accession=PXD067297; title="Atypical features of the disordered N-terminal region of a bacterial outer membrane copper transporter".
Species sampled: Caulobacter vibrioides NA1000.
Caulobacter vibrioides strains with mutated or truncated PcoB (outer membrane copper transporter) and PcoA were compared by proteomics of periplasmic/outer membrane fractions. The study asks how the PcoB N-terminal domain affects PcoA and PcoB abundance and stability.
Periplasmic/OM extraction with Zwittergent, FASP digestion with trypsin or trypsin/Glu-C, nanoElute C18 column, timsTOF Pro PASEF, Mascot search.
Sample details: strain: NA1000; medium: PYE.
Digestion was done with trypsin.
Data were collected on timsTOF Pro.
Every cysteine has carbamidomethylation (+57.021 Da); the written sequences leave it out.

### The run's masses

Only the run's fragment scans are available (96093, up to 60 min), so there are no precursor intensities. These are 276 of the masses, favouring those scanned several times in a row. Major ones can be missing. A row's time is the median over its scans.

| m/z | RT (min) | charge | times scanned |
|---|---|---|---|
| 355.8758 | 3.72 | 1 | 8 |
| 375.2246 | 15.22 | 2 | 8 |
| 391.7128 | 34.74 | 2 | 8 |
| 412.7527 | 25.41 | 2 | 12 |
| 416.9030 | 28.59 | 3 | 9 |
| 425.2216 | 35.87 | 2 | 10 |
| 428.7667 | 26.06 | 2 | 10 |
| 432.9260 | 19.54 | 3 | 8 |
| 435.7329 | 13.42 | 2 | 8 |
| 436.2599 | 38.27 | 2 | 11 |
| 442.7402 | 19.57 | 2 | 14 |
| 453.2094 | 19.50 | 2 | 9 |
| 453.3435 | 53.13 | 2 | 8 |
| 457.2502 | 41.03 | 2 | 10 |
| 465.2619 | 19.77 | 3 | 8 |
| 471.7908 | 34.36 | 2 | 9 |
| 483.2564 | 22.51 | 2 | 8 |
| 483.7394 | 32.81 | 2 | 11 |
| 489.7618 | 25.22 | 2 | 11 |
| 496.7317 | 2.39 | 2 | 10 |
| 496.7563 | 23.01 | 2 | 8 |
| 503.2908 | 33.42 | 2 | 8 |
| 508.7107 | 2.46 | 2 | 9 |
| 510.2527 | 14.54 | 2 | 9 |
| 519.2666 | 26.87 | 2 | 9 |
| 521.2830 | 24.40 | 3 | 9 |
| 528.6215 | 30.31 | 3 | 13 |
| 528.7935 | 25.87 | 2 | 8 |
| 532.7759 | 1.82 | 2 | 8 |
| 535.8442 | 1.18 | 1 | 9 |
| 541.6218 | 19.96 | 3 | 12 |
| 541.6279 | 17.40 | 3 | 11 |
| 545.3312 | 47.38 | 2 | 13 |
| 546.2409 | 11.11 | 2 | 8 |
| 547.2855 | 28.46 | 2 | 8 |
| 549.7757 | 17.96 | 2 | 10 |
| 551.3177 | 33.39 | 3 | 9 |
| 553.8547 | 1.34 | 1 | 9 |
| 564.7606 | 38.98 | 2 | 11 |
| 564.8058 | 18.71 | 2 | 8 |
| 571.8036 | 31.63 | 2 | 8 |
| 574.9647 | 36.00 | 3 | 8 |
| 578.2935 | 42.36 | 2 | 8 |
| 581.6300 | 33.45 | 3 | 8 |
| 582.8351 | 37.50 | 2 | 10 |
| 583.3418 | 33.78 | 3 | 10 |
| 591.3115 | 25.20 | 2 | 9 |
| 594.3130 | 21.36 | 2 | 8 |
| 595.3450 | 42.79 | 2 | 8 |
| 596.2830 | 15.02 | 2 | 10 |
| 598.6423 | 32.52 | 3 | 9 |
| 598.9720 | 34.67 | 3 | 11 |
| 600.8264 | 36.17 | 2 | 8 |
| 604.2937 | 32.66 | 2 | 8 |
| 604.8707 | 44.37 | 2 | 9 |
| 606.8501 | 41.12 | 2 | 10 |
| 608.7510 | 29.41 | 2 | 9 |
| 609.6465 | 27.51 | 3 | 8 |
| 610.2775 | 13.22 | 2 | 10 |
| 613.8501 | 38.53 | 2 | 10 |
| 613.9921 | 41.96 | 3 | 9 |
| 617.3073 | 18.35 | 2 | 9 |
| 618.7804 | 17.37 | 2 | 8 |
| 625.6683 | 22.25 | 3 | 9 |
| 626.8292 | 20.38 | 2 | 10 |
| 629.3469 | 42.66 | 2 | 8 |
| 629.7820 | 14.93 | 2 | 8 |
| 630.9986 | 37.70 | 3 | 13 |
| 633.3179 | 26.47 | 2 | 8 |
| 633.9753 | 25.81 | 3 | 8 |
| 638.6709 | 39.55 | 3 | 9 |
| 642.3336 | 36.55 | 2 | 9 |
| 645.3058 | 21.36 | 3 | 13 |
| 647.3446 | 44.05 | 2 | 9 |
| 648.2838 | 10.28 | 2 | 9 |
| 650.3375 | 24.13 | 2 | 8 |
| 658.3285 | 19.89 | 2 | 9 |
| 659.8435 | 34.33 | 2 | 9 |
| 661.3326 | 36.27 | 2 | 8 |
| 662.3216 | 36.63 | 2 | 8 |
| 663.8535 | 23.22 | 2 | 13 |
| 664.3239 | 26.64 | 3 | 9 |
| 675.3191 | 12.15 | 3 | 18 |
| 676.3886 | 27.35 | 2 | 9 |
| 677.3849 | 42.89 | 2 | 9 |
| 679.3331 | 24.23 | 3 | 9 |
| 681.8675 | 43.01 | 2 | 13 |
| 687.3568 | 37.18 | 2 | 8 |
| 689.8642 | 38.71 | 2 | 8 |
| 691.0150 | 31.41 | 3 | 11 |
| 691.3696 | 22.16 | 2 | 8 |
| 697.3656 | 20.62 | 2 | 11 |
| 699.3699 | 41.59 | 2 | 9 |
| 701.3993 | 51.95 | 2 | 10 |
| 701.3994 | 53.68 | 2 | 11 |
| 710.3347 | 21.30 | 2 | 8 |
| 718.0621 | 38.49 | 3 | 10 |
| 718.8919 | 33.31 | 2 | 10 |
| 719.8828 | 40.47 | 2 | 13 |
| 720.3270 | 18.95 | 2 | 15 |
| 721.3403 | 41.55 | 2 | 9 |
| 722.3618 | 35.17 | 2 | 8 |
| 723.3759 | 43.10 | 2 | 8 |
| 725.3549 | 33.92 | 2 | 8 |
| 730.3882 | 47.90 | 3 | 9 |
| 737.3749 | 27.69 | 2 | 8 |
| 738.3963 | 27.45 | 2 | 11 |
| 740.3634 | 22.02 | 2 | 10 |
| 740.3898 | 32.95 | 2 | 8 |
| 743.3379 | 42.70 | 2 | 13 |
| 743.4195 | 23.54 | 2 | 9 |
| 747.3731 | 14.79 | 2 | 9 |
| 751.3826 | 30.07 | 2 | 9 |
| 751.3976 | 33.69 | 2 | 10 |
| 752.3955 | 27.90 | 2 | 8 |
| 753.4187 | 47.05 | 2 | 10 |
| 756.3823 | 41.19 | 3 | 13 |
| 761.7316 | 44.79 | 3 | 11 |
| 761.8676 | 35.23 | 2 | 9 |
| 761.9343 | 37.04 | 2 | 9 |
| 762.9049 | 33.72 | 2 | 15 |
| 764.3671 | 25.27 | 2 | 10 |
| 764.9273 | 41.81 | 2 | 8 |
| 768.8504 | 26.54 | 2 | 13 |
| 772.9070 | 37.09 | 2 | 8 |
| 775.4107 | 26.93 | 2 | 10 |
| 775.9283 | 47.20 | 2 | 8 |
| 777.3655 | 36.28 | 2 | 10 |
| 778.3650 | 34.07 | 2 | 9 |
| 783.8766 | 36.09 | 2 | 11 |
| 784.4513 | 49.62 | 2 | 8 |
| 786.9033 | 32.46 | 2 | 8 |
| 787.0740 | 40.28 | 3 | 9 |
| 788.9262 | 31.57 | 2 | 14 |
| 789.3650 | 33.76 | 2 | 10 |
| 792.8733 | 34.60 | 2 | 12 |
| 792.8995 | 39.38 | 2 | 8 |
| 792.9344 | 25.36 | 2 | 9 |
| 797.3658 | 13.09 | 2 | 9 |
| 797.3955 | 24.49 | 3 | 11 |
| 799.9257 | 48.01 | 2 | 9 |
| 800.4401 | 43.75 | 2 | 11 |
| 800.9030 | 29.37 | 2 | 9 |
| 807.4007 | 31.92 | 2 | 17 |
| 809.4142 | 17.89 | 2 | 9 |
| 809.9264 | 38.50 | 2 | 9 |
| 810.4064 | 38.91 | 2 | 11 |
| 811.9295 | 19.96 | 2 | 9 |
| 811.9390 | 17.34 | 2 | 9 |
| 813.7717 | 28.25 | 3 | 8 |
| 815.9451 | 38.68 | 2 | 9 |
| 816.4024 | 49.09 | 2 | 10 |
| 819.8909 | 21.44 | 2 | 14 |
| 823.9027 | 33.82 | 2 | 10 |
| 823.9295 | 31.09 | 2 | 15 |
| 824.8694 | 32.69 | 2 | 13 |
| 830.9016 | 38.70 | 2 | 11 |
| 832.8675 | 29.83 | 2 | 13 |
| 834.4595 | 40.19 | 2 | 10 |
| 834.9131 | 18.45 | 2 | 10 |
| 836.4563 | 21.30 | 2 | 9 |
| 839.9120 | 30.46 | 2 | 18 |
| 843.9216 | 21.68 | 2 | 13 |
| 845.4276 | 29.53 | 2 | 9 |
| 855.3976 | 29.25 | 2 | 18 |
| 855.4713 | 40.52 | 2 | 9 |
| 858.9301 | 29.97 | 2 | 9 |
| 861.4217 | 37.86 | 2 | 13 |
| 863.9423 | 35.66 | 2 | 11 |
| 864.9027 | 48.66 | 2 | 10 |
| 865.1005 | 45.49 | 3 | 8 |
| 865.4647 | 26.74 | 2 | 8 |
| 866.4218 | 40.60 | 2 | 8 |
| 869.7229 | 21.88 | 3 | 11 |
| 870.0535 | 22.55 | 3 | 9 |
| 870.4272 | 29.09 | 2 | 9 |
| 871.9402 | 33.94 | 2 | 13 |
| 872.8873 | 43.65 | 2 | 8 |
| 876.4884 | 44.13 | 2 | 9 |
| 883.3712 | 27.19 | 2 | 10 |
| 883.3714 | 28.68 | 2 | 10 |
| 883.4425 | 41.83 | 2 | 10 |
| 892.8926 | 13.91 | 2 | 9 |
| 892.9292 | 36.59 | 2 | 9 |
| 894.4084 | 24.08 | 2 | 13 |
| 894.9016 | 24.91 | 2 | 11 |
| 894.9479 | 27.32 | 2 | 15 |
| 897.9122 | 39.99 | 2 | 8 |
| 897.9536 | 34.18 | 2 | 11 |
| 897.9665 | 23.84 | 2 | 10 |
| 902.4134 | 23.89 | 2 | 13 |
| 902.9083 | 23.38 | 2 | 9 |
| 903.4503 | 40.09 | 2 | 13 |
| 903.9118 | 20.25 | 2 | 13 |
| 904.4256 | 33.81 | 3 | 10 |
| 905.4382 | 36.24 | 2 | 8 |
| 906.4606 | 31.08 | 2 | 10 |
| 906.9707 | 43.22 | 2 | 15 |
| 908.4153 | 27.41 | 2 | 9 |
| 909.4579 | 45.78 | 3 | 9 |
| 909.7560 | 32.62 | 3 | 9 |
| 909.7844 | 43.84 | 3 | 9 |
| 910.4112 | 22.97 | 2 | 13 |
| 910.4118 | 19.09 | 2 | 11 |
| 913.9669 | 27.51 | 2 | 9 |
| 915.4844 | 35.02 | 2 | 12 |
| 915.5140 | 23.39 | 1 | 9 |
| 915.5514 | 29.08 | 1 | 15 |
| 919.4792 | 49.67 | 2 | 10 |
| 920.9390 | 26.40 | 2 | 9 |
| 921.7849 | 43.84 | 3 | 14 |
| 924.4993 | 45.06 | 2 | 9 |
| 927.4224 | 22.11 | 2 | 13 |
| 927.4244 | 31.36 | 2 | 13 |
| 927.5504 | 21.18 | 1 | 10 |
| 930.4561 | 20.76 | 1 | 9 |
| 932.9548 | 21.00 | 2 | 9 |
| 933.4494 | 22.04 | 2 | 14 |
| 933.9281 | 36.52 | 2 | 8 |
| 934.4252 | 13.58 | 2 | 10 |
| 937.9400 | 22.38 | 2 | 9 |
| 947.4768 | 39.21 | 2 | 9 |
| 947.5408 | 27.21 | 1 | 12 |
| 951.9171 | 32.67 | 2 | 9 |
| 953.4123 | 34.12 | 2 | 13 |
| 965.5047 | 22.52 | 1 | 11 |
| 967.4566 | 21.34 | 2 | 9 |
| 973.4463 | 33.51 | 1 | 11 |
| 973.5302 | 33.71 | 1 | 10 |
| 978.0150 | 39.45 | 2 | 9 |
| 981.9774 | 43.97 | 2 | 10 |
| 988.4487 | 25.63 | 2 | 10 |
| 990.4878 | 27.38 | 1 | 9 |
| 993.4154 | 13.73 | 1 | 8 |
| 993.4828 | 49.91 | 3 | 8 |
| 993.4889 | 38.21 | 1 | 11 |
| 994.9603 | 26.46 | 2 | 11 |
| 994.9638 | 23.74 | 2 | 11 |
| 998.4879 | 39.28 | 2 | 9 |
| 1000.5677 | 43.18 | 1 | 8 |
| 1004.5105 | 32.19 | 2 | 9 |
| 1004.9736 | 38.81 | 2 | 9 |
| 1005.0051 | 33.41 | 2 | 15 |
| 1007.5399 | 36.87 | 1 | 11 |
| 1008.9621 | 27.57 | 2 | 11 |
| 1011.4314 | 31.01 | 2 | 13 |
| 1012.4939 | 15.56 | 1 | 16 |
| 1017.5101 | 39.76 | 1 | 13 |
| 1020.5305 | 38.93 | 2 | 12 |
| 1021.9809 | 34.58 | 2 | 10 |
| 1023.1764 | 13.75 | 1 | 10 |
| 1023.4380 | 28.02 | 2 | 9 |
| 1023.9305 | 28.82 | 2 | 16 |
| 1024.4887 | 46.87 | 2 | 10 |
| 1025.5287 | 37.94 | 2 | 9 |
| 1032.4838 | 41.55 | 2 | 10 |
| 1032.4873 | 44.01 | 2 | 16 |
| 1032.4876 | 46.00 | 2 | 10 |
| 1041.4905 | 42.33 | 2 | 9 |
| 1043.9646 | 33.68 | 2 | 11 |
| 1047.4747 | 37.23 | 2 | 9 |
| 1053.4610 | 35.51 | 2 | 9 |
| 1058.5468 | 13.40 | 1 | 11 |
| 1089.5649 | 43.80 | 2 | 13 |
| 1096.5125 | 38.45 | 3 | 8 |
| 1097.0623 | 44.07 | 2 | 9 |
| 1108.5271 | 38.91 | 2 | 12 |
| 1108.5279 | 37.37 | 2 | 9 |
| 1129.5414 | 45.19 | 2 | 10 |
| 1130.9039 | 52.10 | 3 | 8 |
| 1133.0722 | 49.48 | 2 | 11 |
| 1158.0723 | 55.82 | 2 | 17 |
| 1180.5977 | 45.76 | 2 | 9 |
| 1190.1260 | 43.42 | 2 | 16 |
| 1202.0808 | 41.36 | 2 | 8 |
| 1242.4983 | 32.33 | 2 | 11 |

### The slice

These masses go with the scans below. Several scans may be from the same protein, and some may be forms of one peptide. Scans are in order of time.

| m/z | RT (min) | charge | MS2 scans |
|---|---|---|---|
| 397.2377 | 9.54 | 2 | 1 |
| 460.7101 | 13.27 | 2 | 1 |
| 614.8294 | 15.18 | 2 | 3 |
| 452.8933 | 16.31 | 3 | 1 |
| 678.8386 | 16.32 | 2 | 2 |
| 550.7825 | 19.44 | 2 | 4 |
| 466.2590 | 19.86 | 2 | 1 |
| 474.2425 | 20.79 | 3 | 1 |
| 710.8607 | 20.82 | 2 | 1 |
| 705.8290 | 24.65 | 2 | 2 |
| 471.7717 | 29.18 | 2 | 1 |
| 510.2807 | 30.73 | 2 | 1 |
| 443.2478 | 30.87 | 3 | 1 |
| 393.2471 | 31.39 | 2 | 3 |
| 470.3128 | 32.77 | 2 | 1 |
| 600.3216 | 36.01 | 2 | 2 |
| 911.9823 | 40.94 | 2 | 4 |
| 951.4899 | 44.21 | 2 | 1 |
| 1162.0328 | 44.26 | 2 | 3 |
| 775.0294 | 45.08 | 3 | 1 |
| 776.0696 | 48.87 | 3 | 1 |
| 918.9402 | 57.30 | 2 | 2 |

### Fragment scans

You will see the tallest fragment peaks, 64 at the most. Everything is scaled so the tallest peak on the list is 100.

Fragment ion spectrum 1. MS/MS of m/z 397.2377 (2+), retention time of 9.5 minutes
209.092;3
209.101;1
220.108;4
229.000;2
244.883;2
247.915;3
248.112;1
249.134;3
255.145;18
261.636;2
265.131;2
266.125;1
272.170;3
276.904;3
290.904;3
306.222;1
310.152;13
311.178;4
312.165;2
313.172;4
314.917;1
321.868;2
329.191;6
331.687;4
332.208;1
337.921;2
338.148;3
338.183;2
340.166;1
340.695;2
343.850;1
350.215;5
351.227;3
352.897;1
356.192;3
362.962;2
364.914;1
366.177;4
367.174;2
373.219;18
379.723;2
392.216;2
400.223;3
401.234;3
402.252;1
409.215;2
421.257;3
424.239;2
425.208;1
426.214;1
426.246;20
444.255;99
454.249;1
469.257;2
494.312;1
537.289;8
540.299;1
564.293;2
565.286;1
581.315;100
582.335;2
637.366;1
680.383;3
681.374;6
Sequences that fit:
  LVHATPR (99%)
Source protein: Dehydrogenase with MaoC-like domain/dehydrogenase with MaoC-like domain (CCNA_03771, A0A0H3CE00)
Labelled peaks:
m/z 581.315: y(5)
m/z 444.255: y(4)
m/z 426.246: y(4)-H2O
m/z 373.219: y(3)
m/z 255.145: y(2)-NH3
m/z 310.152: int. HAT
m/z 350.215: b(3)
m/z 331.687: y(6)-H2O++
m/z 680.383: y(6)
m/z 272.170: y(2)
m/z 356.192: y(3)-NH3
m/z 421.257: b(4)
m/z 340.695: y(6)++
m/z 564.293: y(5)-NH3
m/z 209.101: int. HA
m/z 332.208: b(3)-H2O

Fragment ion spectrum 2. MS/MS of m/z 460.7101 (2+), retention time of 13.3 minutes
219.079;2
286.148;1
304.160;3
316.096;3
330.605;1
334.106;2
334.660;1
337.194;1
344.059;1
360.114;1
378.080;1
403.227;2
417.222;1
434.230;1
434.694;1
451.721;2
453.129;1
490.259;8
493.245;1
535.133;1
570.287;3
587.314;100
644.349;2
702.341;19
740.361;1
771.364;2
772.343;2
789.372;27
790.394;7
Sequences that fit:
  MSDPSVER (99%)
Source protein: Oligoendopeptidase F (CCNA_03422, A0A0H3CEW3)
Labelled peaks:
m/z 587.314: y(5)
m/z 789.372: y(7)
m/z 702.341: y(6)
m/z 490.259: y(4)
m/z 316.096: b(3)-H2O
m/z 304.160: y(2)
m/z 570.287: y(5)-NH3
m/z 334.106: b(3)
m/z 772.343: y(7)-NH3
m/z 771.364: y(7)-H2O
m/z 219.079: b(2)
m/z 403.227: y(3)
m/z 286.148: y(2)-H2O

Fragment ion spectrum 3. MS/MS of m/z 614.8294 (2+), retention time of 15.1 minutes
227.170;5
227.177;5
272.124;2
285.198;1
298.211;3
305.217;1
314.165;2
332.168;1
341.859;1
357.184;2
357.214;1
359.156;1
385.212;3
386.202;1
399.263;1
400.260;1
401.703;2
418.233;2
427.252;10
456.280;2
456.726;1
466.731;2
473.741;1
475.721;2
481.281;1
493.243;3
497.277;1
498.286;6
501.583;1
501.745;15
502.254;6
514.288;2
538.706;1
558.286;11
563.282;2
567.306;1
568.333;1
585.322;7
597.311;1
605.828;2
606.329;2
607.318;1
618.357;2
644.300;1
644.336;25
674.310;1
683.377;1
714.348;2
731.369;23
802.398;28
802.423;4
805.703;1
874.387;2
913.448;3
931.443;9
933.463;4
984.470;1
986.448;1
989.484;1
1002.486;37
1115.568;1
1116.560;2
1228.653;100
Sequences that fit:
  LLAEASPEDRK (99%)
Source protein: Oligoendopeptidase F (CCNA_03422, A0A0H3CEW3)
Labelled peaks:
m/z 1228.653: prec
m/z 1002.486: y(9)
m/z 802.398: y(7)
m/z 644.336: y(5)
m/z 731.369: y(6)
m/z 501.745: y(9)++
m/z 558.286: y(10)++
m/z 427.252: b(4)
m/z 931.443: y(8)
m/z 585.322: b(6)
m/z 498.286: b(5)
m/z 227.177: b(2)
m/z 298.211: b(3)
m/z 913.448: y(8)-H2O
m/z 714.348: y(6)-NH3
m/z 272.124: int. AEA
m/z 606.329: prec-H2O++ M+1
m/z 605.828: prec-H2O++
m/z 357.184: y(6)-H2O++
m/z 418.233: y(3)
m/z 401.703: y(7)++
m/z 359.156: int. AEAS
m/z 567.306: b(6)-H2O
m/z 984.470: y(9)-H2O
m/z 1115.568: y(10)

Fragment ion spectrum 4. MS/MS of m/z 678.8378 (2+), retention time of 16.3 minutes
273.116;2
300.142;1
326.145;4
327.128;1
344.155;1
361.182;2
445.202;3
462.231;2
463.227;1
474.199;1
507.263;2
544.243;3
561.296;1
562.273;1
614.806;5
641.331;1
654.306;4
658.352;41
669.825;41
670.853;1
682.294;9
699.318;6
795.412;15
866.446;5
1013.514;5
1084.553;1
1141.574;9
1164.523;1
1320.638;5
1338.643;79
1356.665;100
Sequences that fit:
  QSGAFAHPVTADR (99%)
Source protein: Oligoendopeptidase F (CCNA_03422, A0A0H3CEW3)
Labelled peaks:
m/z 1356.665: prec
m/z 669.825: prec-H2O++
m/z 658.352: y(6)
m/z 795.412: y(7)
m/z 1141.574: y(11)
m/z 682.294: b(7)-NH3
m/z 699.318: b(7)
m/z 614.806: y(12)++
m/z 866.446: y(8)
m/z 1013.514: y(9)
m/z 326.145: b(4)-H2O
m/z 445.202: y(4)-NH3
m/z 273.116: b(3)
m/z 462.231: y(4)
m/z 507.263: y(9)++
m/z 361.182: y(3)
m/z 561.296: y(5)
m/z 327.128: b(4)-NH3
m/z 344.155: b(4)
m/z 474.199: b(5)-NH3
m/z 1084.553: y(10)
m/z 641.331: y(6)-NH3

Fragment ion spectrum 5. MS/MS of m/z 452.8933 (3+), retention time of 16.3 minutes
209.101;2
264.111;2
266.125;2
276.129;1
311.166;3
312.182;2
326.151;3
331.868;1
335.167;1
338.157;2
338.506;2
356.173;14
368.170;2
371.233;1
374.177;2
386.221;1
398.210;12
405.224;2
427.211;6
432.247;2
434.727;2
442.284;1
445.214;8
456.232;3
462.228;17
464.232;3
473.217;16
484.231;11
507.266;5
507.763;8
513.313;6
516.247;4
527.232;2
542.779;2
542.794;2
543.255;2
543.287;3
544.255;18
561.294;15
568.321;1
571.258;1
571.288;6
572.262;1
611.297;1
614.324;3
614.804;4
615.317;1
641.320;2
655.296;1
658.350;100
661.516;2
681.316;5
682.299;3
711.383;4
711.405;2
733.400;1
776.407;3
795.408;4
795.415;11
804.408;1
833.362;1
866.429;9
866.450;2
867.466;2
The same neutral mass as scan 4, in a different charge state and at about the same time. Recurring here: that scan's y(4), y(5), y(6), y(7), y(8), y(9)++ and y(12)++.
Sequences that fit:
  QSGAFAHPVTADR (99%)
Source protein: Oligoendopeptidase F (CCNA_03422, A0A0H3CEW3)
Labelled peaks:
m/z 658.350: y(6)
m/z 544.255: b(6)-H2O
m/z 462.228: y(4)
m/z 473.217: b(5)-H2O
m/z 561.294: y(5)
m/z 356.173: int. FAH
m/z 398.210: y(7)++
m/z 571.288: y(11)++
m/z 427.211: int. AFAH
m/z 507.266: y(9)++
m/z 681.316: b(7)-H2O
m/z 795.408: y(7)
m/z 614.804: y(12)++
m/z 682.299: b(7)-NH3
m/z 543.287: y(5)-H2O
m/z 641.320: y(6)-NH3
m/z 209.101: int. AH
m/z 405.224: int. AHPV
m/z 542.779: y(10)++
m/z 866.450: y(8)

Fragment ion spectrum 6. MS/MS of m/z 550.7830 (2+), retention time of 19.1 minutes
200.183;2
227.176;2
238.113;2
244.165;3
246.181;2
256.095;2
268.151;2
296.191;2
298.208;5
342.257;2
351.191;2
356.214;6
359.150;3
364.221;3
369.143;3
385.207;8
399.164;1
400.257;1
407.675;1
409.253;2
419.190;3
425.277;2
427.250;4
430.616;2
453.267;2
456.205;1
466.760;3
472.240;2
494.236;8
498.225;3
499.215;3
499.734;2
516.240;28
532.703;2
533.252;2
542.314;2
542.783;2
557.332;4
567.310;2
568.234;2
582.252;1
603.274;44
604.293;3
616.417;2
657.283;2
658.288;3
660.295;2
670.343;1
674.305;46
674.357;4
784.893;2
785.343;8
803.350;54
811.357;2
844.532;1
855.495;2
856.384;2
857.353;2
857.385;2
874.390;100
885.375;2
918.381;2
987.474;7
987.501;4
Compared with scan 3, this peptide measures about 128.09 Da lighter. Recurring here: scan 3's b(2), b(3) and b(4). Shifted by that mass: that scan's y(5) to 516.240 (y(4) here), y(6) to 603.274 (y(5) here), y(7) to 674.305 (y(6) here), y(8) to 803.350 (y(7) here), y(9) to 874.390 (y(8) here).
Sequences that fit:
  LLAEASPEDR (99%)
Source protein: Oligoendopeptidase F (CCNA_03422, A0A0H3CEW3)
Labelled peaks:
m/z 874.390: y(8)
m/z 803.350: y(7)
m/z 674.305: y(6)
m/z 603.274: y(5)
m/z 516.240: y(4)
m/z 494.236: y(9)++
m/z 385.207: int. LAEA
m/z 785.343: y(7)-H2O
m/z 987.474: y(9)
m/z 298.208: b(3)
m/z 427.250: b(4)
m/z 419.190: y(3)
m/z 498.225: y(4)-H2O
m/z 499.215: y(4)-NH3
m/z 227.176: b(2)
m/z 657.283: y(6)-NH3
m/z 856.384: y(8)-H2O
m/z 857.385: y(8)-H2O M+1
m/z 857.353: y(8)-NH3
m/z 567.310: b(6)-H2O

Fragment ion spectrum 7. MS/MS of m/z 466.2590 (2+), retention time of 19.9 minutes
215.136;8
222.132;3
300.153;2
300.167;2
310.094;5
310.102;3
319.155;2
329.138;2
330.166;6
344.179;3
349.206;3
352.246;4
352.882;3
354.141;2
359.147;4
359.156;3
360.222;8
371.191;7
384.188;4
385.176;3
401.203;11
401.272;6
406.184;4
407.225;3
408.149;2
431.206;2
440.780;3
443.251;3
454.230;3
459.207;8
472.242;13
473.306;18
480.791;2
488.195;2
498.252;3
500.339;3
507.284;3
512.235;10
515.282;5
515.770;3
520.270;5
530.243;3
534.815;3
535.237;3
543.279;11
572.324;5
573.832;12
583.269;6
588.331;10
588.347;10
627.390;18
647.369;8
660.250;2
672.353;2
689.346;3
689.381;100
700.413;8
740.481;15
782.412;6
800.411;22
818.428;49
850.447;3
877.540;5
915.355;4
Sequences that fit:
  IETDLAAAK (99%)
Source protein: Oligoendopeptidase F (CCNA_03422, A0A0H3CEW3)
Labelled peaks:
m/z 689.381: y(7)
m/z 818.428: y(8)
m/z 800.411: y(8)-H2O
m/z 473.306: y(5)
m/z 401.203: y(8)-NH3++
m/z 588.331: y(6)
m/z 215.136: a(2)
m/z 360.222: y(4)
m/z 459.207: b(4)
m/z 371.191: int. DLAA
m/z 330.166: int. TDL
m/z 344.179: b(3)
m/z 672.353: y(7)-NH3
m/z 300.153: int. DLA

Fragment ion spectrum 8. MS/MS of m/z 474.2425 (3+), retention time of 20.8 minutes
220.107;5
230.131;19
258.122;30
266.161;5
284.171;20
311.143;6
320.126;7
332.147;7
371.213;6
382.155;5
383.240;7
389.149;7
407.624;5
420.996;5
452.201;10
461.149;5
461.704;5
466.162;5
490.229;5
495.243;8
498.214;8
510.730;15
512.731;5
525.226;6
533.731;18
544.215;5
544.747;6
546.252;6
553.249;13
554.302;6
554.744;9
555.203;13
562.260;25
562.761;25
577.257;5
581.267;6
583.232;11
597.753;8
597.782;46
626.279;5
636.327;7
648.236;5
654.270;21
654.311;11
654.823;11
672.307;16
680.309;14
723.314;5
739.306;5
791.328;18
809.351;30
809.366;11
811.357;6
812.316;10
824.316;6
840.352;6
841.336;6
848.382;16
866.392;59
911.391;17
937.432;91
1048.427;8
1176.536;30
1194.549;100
Sequences that fit:
  IIAWAGHCEVHK (99%)
Source protein: Quinolinate synthase (nadA, B8H2F3)
Labelled peaks:
m/z 1194.549: y(10)
m/z 937.432: y(8)
m/z 866.392: y(7)
m/z 597.782: y(10)++
m/z 1176.536: y(10)-H2O
m/z 258.122: int. AW
m/z 562.761: y(9)++ M+1
m/z 562.260: y(9)++
m/z 284.171: y(2)
m/z 230.131: int. AW-CO
m/z 672.307: y(5)
m/z 848.382: y(7)-H2O
m/z 553.249: y(9)-H2O++
m/z 809.366: y(6)
m/z 654.311: y(11)++
m/z 452.201: int. WAGH
m/z 383.240: y(3)
m/z 389.149: int. CEV
m/z 266.161: y(2)-H2O

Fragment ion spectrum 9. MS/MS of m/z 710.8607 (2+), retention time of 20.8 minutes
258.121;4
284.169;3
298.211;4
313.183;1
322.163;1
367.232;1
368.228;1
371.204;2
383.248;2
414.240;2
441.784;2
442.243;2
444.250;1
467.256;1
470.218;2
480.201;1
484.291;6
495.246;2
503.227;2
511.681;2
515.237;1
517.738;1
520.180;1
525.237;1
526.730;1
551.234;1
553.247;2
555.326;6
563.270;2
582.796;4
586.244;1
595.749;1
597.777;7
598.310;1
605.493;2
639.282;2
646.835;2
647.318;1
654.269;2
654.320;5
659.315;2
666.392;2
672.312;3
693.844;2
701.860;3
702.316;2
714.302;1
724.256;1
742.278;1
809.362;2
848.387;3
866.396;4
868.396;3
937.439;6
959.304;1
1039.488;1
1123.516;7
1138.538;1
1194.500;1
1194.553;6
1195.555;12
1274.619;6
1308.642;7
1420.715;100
The same neutral mass as scan 8, in a different charge state and at about the same time. Recurring here: scan 8's y(3), y(5), y(6), y(7), y(8), y(10), y(10)++ and y(11)++.
Sequences that fit:
  IIAWAGHCEVHK (99%)
Source protein: Quinolinate synthase (nadA, B8H2F3)
Labelled peaks:
m/z 1420.715: prec
m/z 597.777: y(10)++
m/z 1123.516: y(9)
m/z 555.326: b(5)
m/z 1274.619: b(11)
m/z 484.291: b(4)
m/z 1194.553: y(10)
m/z 937.439: y(8)
m/z 654.320: y(11)++
m/z 866.396: y(7)
m/z 298.211: b(3)
m/z 284.169: y(2)
m/z 848.387: y(7)-H2O
m/z 672.312: y(5)
m/z 701.860: prec-H2O++
m/z 383.248: y(3)
m/z 553.247: y(9)-H2O++
m/z 809.362: y(6)
m/z 442.243: int. IAWA

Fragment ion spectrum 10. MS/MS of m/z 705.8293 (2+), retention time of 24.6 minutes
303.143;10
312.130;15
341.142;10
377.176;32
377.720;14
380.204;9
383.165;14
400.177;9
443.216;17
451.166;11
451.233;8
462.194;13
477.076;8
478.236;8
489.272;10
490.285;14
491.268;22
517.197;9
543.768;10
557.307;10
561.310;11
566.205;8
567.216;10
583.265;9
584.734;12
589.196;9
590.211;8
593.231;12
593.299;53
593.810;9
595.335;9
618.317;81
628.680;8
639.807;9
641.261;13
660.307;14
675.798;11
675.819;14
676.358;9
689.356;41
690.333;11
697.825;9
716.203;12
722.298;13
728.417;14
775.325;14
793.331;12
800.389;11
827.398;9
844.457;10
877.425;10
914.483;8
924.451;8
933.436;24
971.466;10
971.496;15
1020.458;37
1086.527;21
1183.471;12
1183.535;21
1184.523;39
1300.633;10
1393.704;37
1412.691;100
Sequences that fit:
  LNYSDEAGAISDR (99%)
Source protein: DeoR-family transcriptional regulator (CCNA_02397, A0A0H3CAJ7)
Labelled peaks:
m/z 618.317: y(6)
m/z 689.356: y(7)
m/z 1020.458: y(10)
m/z 377.176: y(3)
m/z 933.436: y(9)
m/z 1183.535: y(11)
m/z 775.325: b(7)-H2O
m/z 722.298: b(6)
m/z 793.331: b(7)
m/z 561.310: y(5)
m/z 800.389: y(8)-H2O
m/z 583.265: y(11)-H2O++
m/z 478.236: b(4)

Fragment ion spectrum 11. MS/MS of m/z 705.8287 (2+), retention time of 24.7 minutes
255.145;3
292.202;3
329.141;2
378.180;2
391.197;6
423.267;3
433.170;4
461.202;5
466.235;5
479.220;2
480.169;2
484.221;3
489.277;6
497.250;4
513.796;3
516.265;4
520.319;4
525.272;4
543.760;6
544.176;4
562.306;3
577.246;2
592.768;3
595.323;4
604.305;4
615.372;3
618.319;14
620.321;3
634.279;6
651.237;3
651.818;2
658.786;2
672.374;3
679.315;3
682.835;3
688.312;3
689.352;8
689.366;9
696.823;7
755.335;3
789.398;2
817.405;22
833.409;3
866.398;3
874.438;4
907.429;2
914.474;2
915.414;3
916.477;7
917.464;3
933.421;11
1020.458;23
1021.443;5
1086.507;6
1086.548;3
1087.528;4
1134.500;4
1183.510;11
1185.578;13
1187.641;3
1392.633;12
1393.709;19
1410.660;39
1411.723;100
The same precursor as scan 10 and at about the same time. Recurring here: that scan's y(6), y(7), y(9), y(10) and y(11).
Sequences that fit:
  LNYSDEAGAISDR (90%)
Source protein: DeoR-family transcriptional regulator (CCNA_02397, A0A0H3CAJ7)
Labelled peaks:
m/z 1020.458: y(10)
m/z 618.319: y(6)
m/z 933.421: y(9)
m/z 1183.510: y(11)
m/z 689.352: y(7)
m/z 696.823: prec-H2O++
m/z 391.197: b(3)
m/z 461.202: b(4)-NH3
m/z 915.414: y(9)-H2O

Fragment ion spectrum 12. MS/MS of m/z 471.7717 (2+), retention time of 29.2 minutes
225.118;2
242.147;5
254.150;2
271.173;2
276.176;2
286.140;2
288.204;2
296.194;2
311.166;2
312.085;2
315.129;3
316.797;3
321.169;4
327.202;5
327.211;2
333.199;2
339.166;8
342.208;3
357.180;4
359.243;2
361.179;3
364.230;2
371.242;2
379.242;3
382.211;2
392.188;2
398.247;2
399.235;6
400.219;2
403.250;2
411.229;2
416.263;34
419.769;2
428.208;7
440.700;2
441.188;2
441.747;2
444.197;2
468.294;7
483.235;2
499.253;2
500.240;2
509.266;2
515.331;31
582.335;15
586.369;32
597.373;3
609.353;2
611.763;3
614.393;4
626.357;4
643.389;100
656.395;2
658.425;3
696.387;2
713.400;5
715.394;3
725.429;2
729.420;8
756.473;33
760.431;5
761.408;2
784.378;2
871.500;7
Sequences that fit:
  ADLGAVGALR (99%)
Source protein: Dehydrogenase with MaoC-like domain/dehydrogenase with MaoC-like domain (CCNA_03771, A0A0H3CE00)
Labelled peaks:
m/z 643.389: y(7)
m/z 416.263: y(4)
m/z 756.473: y(8)
m/z 586.369: y(6)
m/z 515.331: y(5)
m/z 339.166: b(4)-H2O
m/z 428.208: b(5)
m/z 871.500: y(9)
m/z 399.235: y(4)-NH3
m/z 626.357: y(7)-NH3
m/z 357.180: b(4)
m/z 509.266: b(6)-H2O
m/z 288.204: y(2)
m/z 359.243: y(3)
m/z 286.140: int. DLG
m/z 271.173: y(2)-NH3
m/z 400.219: a(5)

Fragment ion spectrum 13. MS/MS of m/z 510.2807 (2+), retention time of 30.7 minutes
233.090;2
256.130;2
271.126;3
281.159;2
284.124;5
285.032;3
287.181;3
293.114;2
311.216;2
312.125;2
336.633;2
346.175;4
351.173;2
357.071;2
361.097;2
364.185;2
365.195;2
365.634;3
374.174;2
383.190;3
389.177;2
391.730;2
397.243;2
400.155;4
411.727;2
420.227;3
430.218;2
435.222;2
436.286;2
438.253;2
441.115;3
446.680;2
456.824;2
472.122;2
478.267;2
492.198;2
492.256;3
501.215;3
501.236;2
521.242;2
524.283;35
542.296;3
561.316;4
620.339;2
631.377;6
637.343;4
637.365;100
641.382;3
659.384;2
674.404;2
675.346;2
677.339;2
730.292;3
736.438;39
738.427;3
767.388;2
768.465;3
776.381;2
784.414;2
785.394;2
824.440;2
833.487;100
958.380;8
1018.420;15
Sequences that fit:
  GEPVLSYVR (99%)
Source protein: Dehydrogenase with MaoC-like domain/dehydrogenase with MaoC-like domain (CCNA_03771, A0A0H3CE00)
Labelled peaks:
m/z 637.365: y(5)
m/z 833.487: y(7)
m/z 736.438: y(6)
m/z 524.283: y(4)
m/z 284.124: b(3)
m/z 346.175: int. LSY-H2O
m/z 383.190: b(4)
m/z 420.227: y(3)-NH3
m/z 256.130: a(3)
m/z 397.243: int. PVLS
m/z 364.185: int. LSY
m/z 620.339: y(5)-NH3
m/z 478.267: b(5)-H2O

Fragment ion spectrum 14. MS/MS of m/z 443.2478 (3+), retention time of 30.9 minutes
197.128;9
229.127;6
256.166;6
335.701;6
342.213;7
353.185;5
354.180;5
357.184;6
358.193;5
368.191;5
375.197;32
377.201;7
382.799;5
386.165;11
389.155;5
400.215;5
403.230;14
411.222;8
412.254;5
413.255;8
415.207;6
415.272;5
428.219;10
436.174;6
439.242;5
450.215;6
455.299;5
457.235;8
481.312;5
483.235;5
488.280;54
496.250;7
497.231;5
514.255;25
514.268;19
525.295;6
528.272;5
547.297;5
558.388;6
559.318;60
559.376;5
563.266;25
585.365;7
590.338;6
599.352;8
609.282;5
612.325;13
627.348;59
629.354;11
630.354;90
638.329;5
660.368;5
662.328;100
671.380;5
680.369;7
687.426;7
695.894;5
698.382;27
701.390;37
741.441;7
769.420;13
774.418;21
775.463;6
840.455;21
Sequences that fit:
  KAAADGLAAALEAR (99%)
Source protein: Oligoendopeptidase F (CCNA_03422, A0A0H3CEW3)
Labelled peaks:
m/z 630.354: y(6)
m/z 559.318: y(5)
m/z 627.348: b(7)
m/z 488.280: y(4)
m/z 701.390: y(7)
m/z 375.197: y(3)
m/z 698.382: b(8)
m/z 840.455: b(10)
m/z 514.268: b(6)
m/z 769.420: b(9)
m/z 599.352: a(7)
m/z 457.235: b(5)
m/z 342.213: b(4)
m/z 496.250: b(6)-H2O
m/z 680.369: b(8)-H2O
m/z 229.127: b(5)++
m/z 256.166: int. LAA
m/z 357.184: y(3)-H2O
m/z 497.231: b(6)-NH3

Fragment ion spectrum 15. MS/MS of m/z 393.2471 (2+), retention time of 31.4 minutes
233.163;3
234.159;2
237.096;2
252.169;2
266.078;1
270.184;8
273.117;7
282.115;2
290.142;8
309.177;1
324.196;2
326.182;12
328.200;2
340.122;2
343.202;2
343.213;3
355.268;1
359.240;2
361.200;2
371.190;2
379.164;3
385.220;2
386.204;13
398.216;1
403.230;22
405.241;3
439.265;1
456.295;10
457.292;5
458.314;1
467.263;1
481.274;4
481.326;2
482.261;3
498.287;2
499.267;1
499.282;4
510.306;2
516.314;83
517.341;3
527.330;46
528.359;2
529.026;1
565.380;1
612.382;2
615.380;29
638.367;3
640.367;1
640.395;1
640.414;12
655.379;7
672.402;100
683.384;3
Sequences that fit:
  LGVLLDR (99%)
Source protein: Oligoendopeptidase F (CCNA_03422, A0A0H3CEW3)
Labelled peaks:
m/z 672.402: y(6)
m/z 516.314: y(4)
m/z 615.380: y(5)
m/z 403.230: y(3)
m/z 386.204: y(3)-NH3
m/z 270.184: b(3)
m/z 290.142: y(2)
m/z 273.117: y(2)-NH3
m/z 655.379: y(6)-NH3
m/z 499.282: y(4)-NH3
m/z 252.169: b(3)-H2O
m/z 385.220: y(3)-H2O

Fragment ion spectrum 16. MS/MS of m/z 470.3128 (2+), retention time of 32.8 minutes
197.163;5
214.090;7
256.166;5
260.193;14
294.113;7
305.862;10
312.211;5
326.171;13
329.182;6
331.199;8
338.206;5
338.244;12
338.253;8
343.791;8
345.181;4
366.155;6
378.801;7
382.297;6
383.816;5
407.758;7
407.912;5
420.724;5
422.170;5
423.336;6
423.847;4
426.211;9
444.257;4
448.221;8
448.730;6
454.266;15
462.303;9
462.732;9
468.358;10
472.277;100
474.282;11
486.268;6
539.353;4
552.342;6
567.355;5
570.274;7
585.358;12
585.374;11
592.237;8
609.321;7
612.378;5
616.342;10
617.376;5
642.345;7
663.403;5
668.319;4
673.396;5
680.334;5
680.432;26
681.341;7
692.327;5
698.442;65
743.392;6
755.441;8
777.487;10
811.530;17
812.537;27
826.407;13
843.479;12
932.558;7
Sequences that fit:
  KILIPDLK (85%)
  another sequence or form (15%)
Source protein: Quinolinate synthase (nadA, B8H2F3)
Labelled peaks:
m/z 472.277: y(4)
m/z 698.442: y(6)
m/z 680.432: b(6)
m/z 811.530: y(7)
m/z 454.266: y(4)-H2O
m/z 260.193: y(2)
m/z 326.171: int. IPD
m/z 585.358: y(5)
m/z 338.244: b(3)-NH3
m/z 468.358: b(4)
m/z 567.355: y(5)-H2O
m/z 663.403: b(6)-NH3

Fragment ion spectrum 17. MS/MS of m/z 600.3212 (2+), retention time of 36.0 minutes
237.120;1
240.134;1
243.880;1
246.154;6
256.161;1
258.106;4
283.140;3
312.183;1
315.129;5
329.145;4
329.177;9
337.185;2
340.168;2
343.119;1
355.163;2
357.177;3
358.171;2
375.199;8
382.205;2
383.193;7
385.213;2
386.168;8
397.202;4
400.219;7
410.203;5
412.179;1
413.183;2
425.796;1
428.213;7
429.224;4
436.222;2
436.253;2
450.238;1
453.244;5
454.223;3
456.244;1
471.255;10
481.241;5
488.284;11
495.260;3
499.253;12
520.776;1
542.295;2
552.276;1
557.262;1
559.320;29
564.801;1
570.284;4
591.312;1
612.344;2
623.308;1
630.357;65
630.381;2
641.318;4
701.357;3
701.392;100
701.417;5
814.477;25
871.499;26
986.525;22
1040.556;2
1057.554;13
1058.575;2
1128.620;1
Relative to scan 14, this peptide measures about 128.09 Da lighter. Shared peaks include scan 14's y(3), y(4), y(5), y(6) and y(7). Moved by the same mass: scan 14's b(5) to 329.145 (b(4) here), b(6) to 386.168 (b(5) here), b(7) to 499.253 (b(6) here), b(8) to 570.284 (b(7) here), b(9) to 641.318 (b(8) here).
Sequences that fit:
  AAADGLAAALEAR (99%)
Source protein: Oligoendopeptidase F (CCNA_03422, A0A0H3CEW3)
Labelled peaks:
m/z 701.392: y(7)
m/z 630.357: y(6)
m/z 559.320: y(5)
m/z 871.499: y(9)
m/z 814.477: y(8)
m/z 986.525: y(10)
m/z 1057.554: y(11)
m/z 499.253: b(6)
m/z 488.284: y(4)
m/z 471.255: y(4)-NH3
m/z 386.168: b(5)
m/z 375.199: y(3)
m/z 246.154: y(2)
m/z 315.129: int. AADG
m/z 481.241: b(6)-H2O
m/z 329.145: b(4)
m/z 641.318: b(8)
m/z 570.284: b(7)
m/z 258.106: int. AAD
m/z 357.177: int. ADGL
m/z 612.344: y(6)-H2O
m/z 542.295: y(5)-NH3
m/z 1040.556: y(11)-NH3
m/z 358.171: y(3)-NH3
m/z 436.253: y(9)++
m/z 520.776: y(11)-NH3++
m/z 591.312: prec-H2O++
m/z 552.276: b(7)-H2O
m/z 564.801: y(12)++
m/z 623.308: b(8)-H2O
m/z 1128.620: y(12)

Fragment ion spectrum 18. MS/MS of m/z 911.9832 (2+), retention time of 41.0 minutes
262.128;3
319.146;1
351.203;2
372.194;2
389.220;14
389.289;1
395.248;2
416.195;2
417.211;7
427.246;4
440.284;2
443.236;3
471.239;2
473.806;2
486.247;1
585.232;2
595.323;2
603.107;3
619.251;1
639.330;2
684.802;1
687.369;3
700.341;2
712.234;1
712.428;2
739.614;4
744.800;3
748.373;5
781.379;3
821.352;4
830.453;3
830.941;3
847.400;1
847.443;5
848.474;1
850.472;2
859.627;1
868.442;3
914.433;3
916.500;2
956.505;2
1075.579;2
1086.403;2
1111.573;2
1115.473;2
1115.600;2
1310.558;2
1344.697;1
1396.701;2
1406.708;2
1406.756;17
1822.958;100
Sequences that fit:
  YPGVPVVTYVNTTADVK (90%)
Source protein: Quinolinate synthase (nadA, B8H2F3)
Labelled peaks:
m/z 1822.958: prec
m/z 1406.756: y(13)
m/z 389.220: a(4)
m/z 417.211: b(4)
m/z 847.443: y(8)
m/z 748.373: y(7)
m/z 830.453: y(16)++
m/z 595.323: b(6)-H2O
m/z 1111.573: y(10)
m/z 1075.579: b(10)

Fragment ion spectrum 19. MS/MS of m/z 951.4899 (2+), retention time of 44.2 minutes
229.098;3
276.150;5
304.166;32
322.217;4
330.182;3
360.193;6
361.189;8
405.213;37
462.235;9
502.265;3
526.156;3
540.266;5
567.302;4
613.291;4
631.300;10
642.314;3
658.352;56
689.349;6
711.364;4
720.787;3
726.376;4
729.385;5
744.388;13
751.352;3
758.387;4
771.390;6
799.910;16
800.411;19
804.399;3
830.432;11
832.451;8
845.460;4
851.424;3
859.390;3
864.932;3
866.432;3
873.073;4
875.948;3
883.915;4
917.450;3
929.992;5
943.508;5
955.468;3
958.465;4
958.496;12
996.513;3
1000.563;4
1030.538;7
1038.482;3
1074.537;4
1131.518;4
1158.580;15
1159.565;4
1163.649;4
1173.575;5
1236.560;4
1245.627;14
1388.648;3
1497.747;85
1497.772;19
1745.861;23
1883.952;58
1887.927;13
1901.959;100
Sequences that fit:
  GVFTPEIEAQTAPVWEK (99%)
Source protein: Quinolinate synthase (nadA, B8H2F3)
Labelled peaks:
m/z 1901.959: prec
m/z 1497.747: y(13)
m/z 658.352: y(5)
m/z 405.213: b(4)
m/z 304.166: b(3)
m/z 1745.861: y(15)
m/z 800.411: y(14)++ M+1
m/z 799.910: y(14)++
m/z 1158.580: y(10)
m/z 744.388: b(7)
m/z 958.496: y(8)
m/z 830.432: y(7)
m/z 631.300: b(6)
m/z 462.235: y(3)
m/z 540.266: int. PEIEA
m/z 729.385: y(6)
m/z 1173.575: b(11)
m/z 726.376: b(7)-H2O
m/z 613.291: b(6)-H2O
m/z 502.265: b(5)
m/z 864.932: y(15)-NH3++

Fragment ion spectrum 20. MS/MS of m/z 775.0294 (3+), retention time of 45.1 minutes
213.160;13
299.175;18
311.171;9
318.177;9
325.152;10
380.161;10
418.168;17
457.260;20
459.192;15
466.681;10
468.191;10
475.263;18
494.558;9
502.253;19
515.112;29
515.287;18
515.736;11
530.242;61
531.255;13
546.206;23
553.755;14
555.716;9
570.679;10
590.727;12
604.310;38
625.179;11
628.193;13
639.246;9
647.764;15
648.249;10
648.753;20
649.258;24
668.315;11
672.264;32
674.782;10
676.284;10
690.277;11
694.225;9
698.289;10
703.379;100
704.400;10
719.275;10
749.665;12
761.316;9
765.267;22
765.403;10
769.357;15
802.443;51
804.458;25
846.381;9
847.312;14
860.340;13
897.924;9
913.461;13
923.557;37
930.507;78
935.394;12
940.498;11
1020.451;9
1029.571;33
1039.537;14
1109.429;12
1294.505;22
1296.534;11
Sequences that fit:
  AETDICCTSANAVQVVEWAAK (90%)
Source protein: Quinolinate synthase (nadA, B8H2F3)
Labelled peaks:
m/z 703.379: y(6)
m/z 930.507: y(8)
m/z 530.242: b(5)
m/z 802.443: y(7)
m/z 604.310: y(5)
m/z 1029.571: y(9)
m/z 672.264: b(6)-H2O
m/z 1294.505: b(12)
m/z 457.260: y(4)-H2O
m/z 502.253: a(5)
m/z 475.263: y(4)
m/z 515.287: y(9)++
m/z 769.357: prec-NH3+++
m/z 1109.429: b(10)
m/z 690.277: b(6)

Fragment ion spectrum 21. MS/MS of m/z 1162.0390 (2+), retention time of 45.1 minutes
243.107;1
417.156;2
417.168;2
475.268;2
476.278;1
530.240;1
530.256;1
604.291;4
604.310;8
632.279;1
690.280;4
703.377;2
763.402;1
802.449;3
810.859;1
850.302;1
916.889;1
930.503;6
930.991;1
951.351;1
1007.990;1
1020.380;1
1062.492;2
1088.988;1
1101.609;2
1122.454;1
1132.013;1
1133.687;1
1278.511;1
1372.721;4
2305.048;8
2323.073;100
Same neutral mass as scan 20, in a different charge state and at about the same time. The peaks in common include that scan's b(5), b(6), y(4), y(5), y(6), y(7) and y(8).
Sequences that fit:
  AETDICCTSANAVQVVEWAAK (99%)
Source protein: Quinolinate synthase (nadA, B8H2F3)
Labelled peaks:
m/z 2323.073: prec
m/z 604.310: y(5)
m/z 930.503: y(8)
m/z 1372.721: y(13)
m/z 690.280: b(6)
m/z 802.449: y(7)
m/z 475.268: y(4)
m/z 417.156: b(4)
m/z 703.377: y(6)
m/z 951.351: b(8)
m/z 530.240: b(5)
m/z 850.302: b(7)
m/z 1020.380: b(9)-H2O

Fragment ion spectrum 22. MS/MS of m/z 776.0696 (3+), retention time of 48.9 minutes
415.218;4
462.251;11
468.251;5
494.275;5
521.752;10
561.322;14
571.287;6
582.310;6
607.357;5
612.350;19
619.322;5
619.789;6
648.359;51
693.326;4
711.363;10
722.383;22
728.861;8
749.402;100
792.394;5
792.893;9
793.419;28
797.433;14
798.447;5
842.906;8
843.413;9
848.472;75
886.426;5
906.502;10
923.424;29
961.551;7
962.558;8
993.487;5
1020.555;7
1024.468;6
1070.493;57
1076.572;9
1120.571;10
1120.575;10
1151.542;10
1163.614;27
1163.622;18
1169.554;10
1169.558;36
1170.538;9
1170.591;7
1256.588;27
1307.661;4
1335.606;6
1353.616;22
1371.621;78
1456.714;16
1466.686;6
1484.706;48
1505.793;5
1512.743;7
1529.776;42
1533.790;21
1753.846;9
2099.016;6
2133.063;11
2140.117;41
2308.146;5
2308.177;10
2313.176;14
Sequences that fit:
  NAPFKPAAPPEWNLADLYVGR (90%)
Source protein: Oligoendopeptidase F (CCNA_03422, A0A0H3CEW3)
Labelled peaks:
m/z 1529.776: y(13)
m/z 793.419: y(7)
m/z 722.383: y(6)
m/z 1533.790: b(14)
m/z 797.433: b(8)
m/z 906.502: y(8)
m/z 1120.575: b(11)
m/z 792.893: y(14)-NH3++ M+1
m/z 1512.743: y(13)-NH3
m/z 1020.555: y(9)
m/z 792.394: y(14)-NH3++
m/z 607.357: y(5)
m/z 494.275: y(4)
m/z 1505.793: a(14)

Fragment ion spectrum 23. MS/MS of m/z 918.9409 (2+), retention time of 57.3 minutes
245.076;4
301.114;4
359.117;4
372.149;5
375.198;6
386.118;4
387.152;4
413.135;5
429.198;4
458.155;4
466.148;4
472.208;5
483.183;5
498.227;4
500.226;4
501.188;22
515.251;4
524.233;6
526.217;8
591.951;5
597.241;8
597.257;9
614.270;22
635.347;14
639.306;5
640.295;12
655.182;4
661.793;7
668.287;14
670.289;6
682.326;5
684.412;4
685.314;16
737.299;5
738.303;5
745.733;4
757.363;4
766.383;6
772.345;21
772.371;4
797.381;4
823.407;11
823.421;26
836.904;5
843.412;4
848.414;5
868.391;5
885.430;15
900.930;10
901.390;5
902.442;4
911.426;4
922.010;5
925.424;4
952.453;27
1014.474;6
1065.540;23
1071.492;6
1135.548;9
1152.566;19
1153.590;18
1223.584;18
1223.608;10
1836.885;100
Sequences that fit:
  AANDELASLEGMFLEAR (99%)
Source protein: Oligoendopeptidase F (CCNA_03422, A0A0H3CEW3)
Labelled peaks:
m/z 1836.885: prec
m/z 952.453: y(8)
m/z 1065.540: y(9)
m/z 614.270: b(6)
m/z 501.188: b(5)
m/z 772.345: b(8)
m/z 1152.566: y(10)
m/z 685.314: b(7)
m/z 885.430: b(9)
m/z 668.287: b(7)-NH3
m/z 635.347: y(5)
m/z 823.407: y(7)
m/z 1223.608: y(11)
m/z 597.257: b(6)-NH3
m/z 1135.548: y(10)-NH3
m/z 1014.474: b(10)
m/z 766.383: y(6)
m/z 1071.492: b(11)
m/z 375.198: y(3)
m/z 868.391: b(9)-NH3
m/z 483.183: b(5)-H2O
m/z 372.149: b(4)
m/z 359.117: int. NDE
m/z 301.114: int. AND
m/z 245.076: int. DE
m/z 429.198: int. DELA

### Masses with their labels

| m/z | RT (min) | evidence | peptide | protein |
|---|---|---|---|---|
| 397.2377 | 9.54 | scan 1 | LVHATPR | Dehydrogenase with MaoC-like domain/dehydrogenase with MaoC-like domain (A0A0H3CE00) |
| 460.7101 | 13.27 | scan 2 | MSDPSVER | Oligoendopeptidase F (A0A0H3CEW3) |
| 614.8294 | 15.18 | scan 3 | LLAEASPEDRK | Oligoendopeptidase F (A0A0H3CEW3) |
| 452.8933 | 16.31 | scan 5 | QSGAFAHPVTADR | Oligoendopeptidase F (A0A0H3CEW3) |
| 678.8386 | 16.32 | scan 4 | QSGAFAHPVTADR | Oligoendopeptidase F (A0A0H3CEW3) |
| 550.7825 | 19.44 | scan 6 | LLAEASPEDR | Oligoendopeptidase F (A0A0H3CEW3) |
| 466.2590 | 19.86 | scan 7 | IETDLAAAK | Oligoendopeptidase F (A0A0H3CEW3) |
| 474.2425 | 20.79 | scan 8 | IIAWAGHCEVHK | nadA |
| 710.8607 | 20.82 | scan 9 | IIAWAGHCEVHK | nadA |
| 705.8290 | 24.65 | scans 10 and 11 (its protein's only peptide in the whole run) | LNYSDEAGAISDR | DeoR-family transcriptional regulator (A0A0H3CAJ7) (rests on one peptide) |
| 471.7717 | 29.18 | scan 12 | ADLGAVGALR | Dehydrogenase with MaoC-like domain/dehydrogenase with MaoC-like domain (A0A0H3CE00) |
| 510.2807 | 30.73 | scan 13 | GEPVLSYVR | Dehydrogenase with MaoC-like domain/dehydrogenase with MaoC-like domain (A0A0H3CE00) |
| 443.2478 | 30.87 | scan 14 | KAAADGLAAALEAR | Oligoendopeptidase F (A0A0H3CEW3) |
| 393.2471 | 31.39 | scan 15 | LGVLLDR | Oligoendopeptidase F (A0A0H3CEW3) |
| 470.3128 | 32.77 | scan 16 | KILIPDLK | nadA |
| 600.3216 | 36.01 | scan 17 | AAADGLAAALEAR | Oligoendopeptidase F (A0A0H3CEW3) |
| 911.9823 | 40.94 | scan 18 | YPGVPVVTYVNTTADVK | nadA |
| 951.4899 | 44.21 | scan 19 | GVFTPEIEAQTAPVWEK | nadA |
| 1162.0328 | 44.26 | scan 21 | AETDICCTSANAVQVVEWAAK | nadA |
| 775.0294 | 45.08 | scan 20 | AETDICCTSANAVQVVEWAAK | nadA |
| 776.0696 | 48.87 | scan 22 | NAPFKPAAPPEWNLADLYVGR | Oligoendopeptidase F (A0A0H3CEW3) |
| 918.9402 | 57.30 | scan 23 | AANDELASLEGMFLEAR | Oligoendopeptidase F (A0A0H3CEW3) |

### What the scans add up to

- Scans 1, 12 and 13: 3 peptides of Dehydrogenase with MaoC-like domain/dehydrogenase with MaoC-like domain (CCNA_03771, A0A0H3CE00). These scans cover residues 19-25, 135-143 and 298-307 of its 348 residues.
- Scans 2, 3, 4, 5, 6, 7, 14, 15, 17, 22 and 23: 10 peptides of Oligoendopeptidase F (CCNA_03422, A0A0H3CEW3). These scans cover residues 2-22, 27-52, 58-64, 204-211, 213-226, 358-370 and 431-441 of its 596 residues.
- Scans 8, 9, 16, 18, 19, 20 and 21: 5 peptides of Quinolinate synthase (nadA, B8H2F3). These scans cover residues 14-30, 117-124, 145-182 and 209-220 of its 367 residues.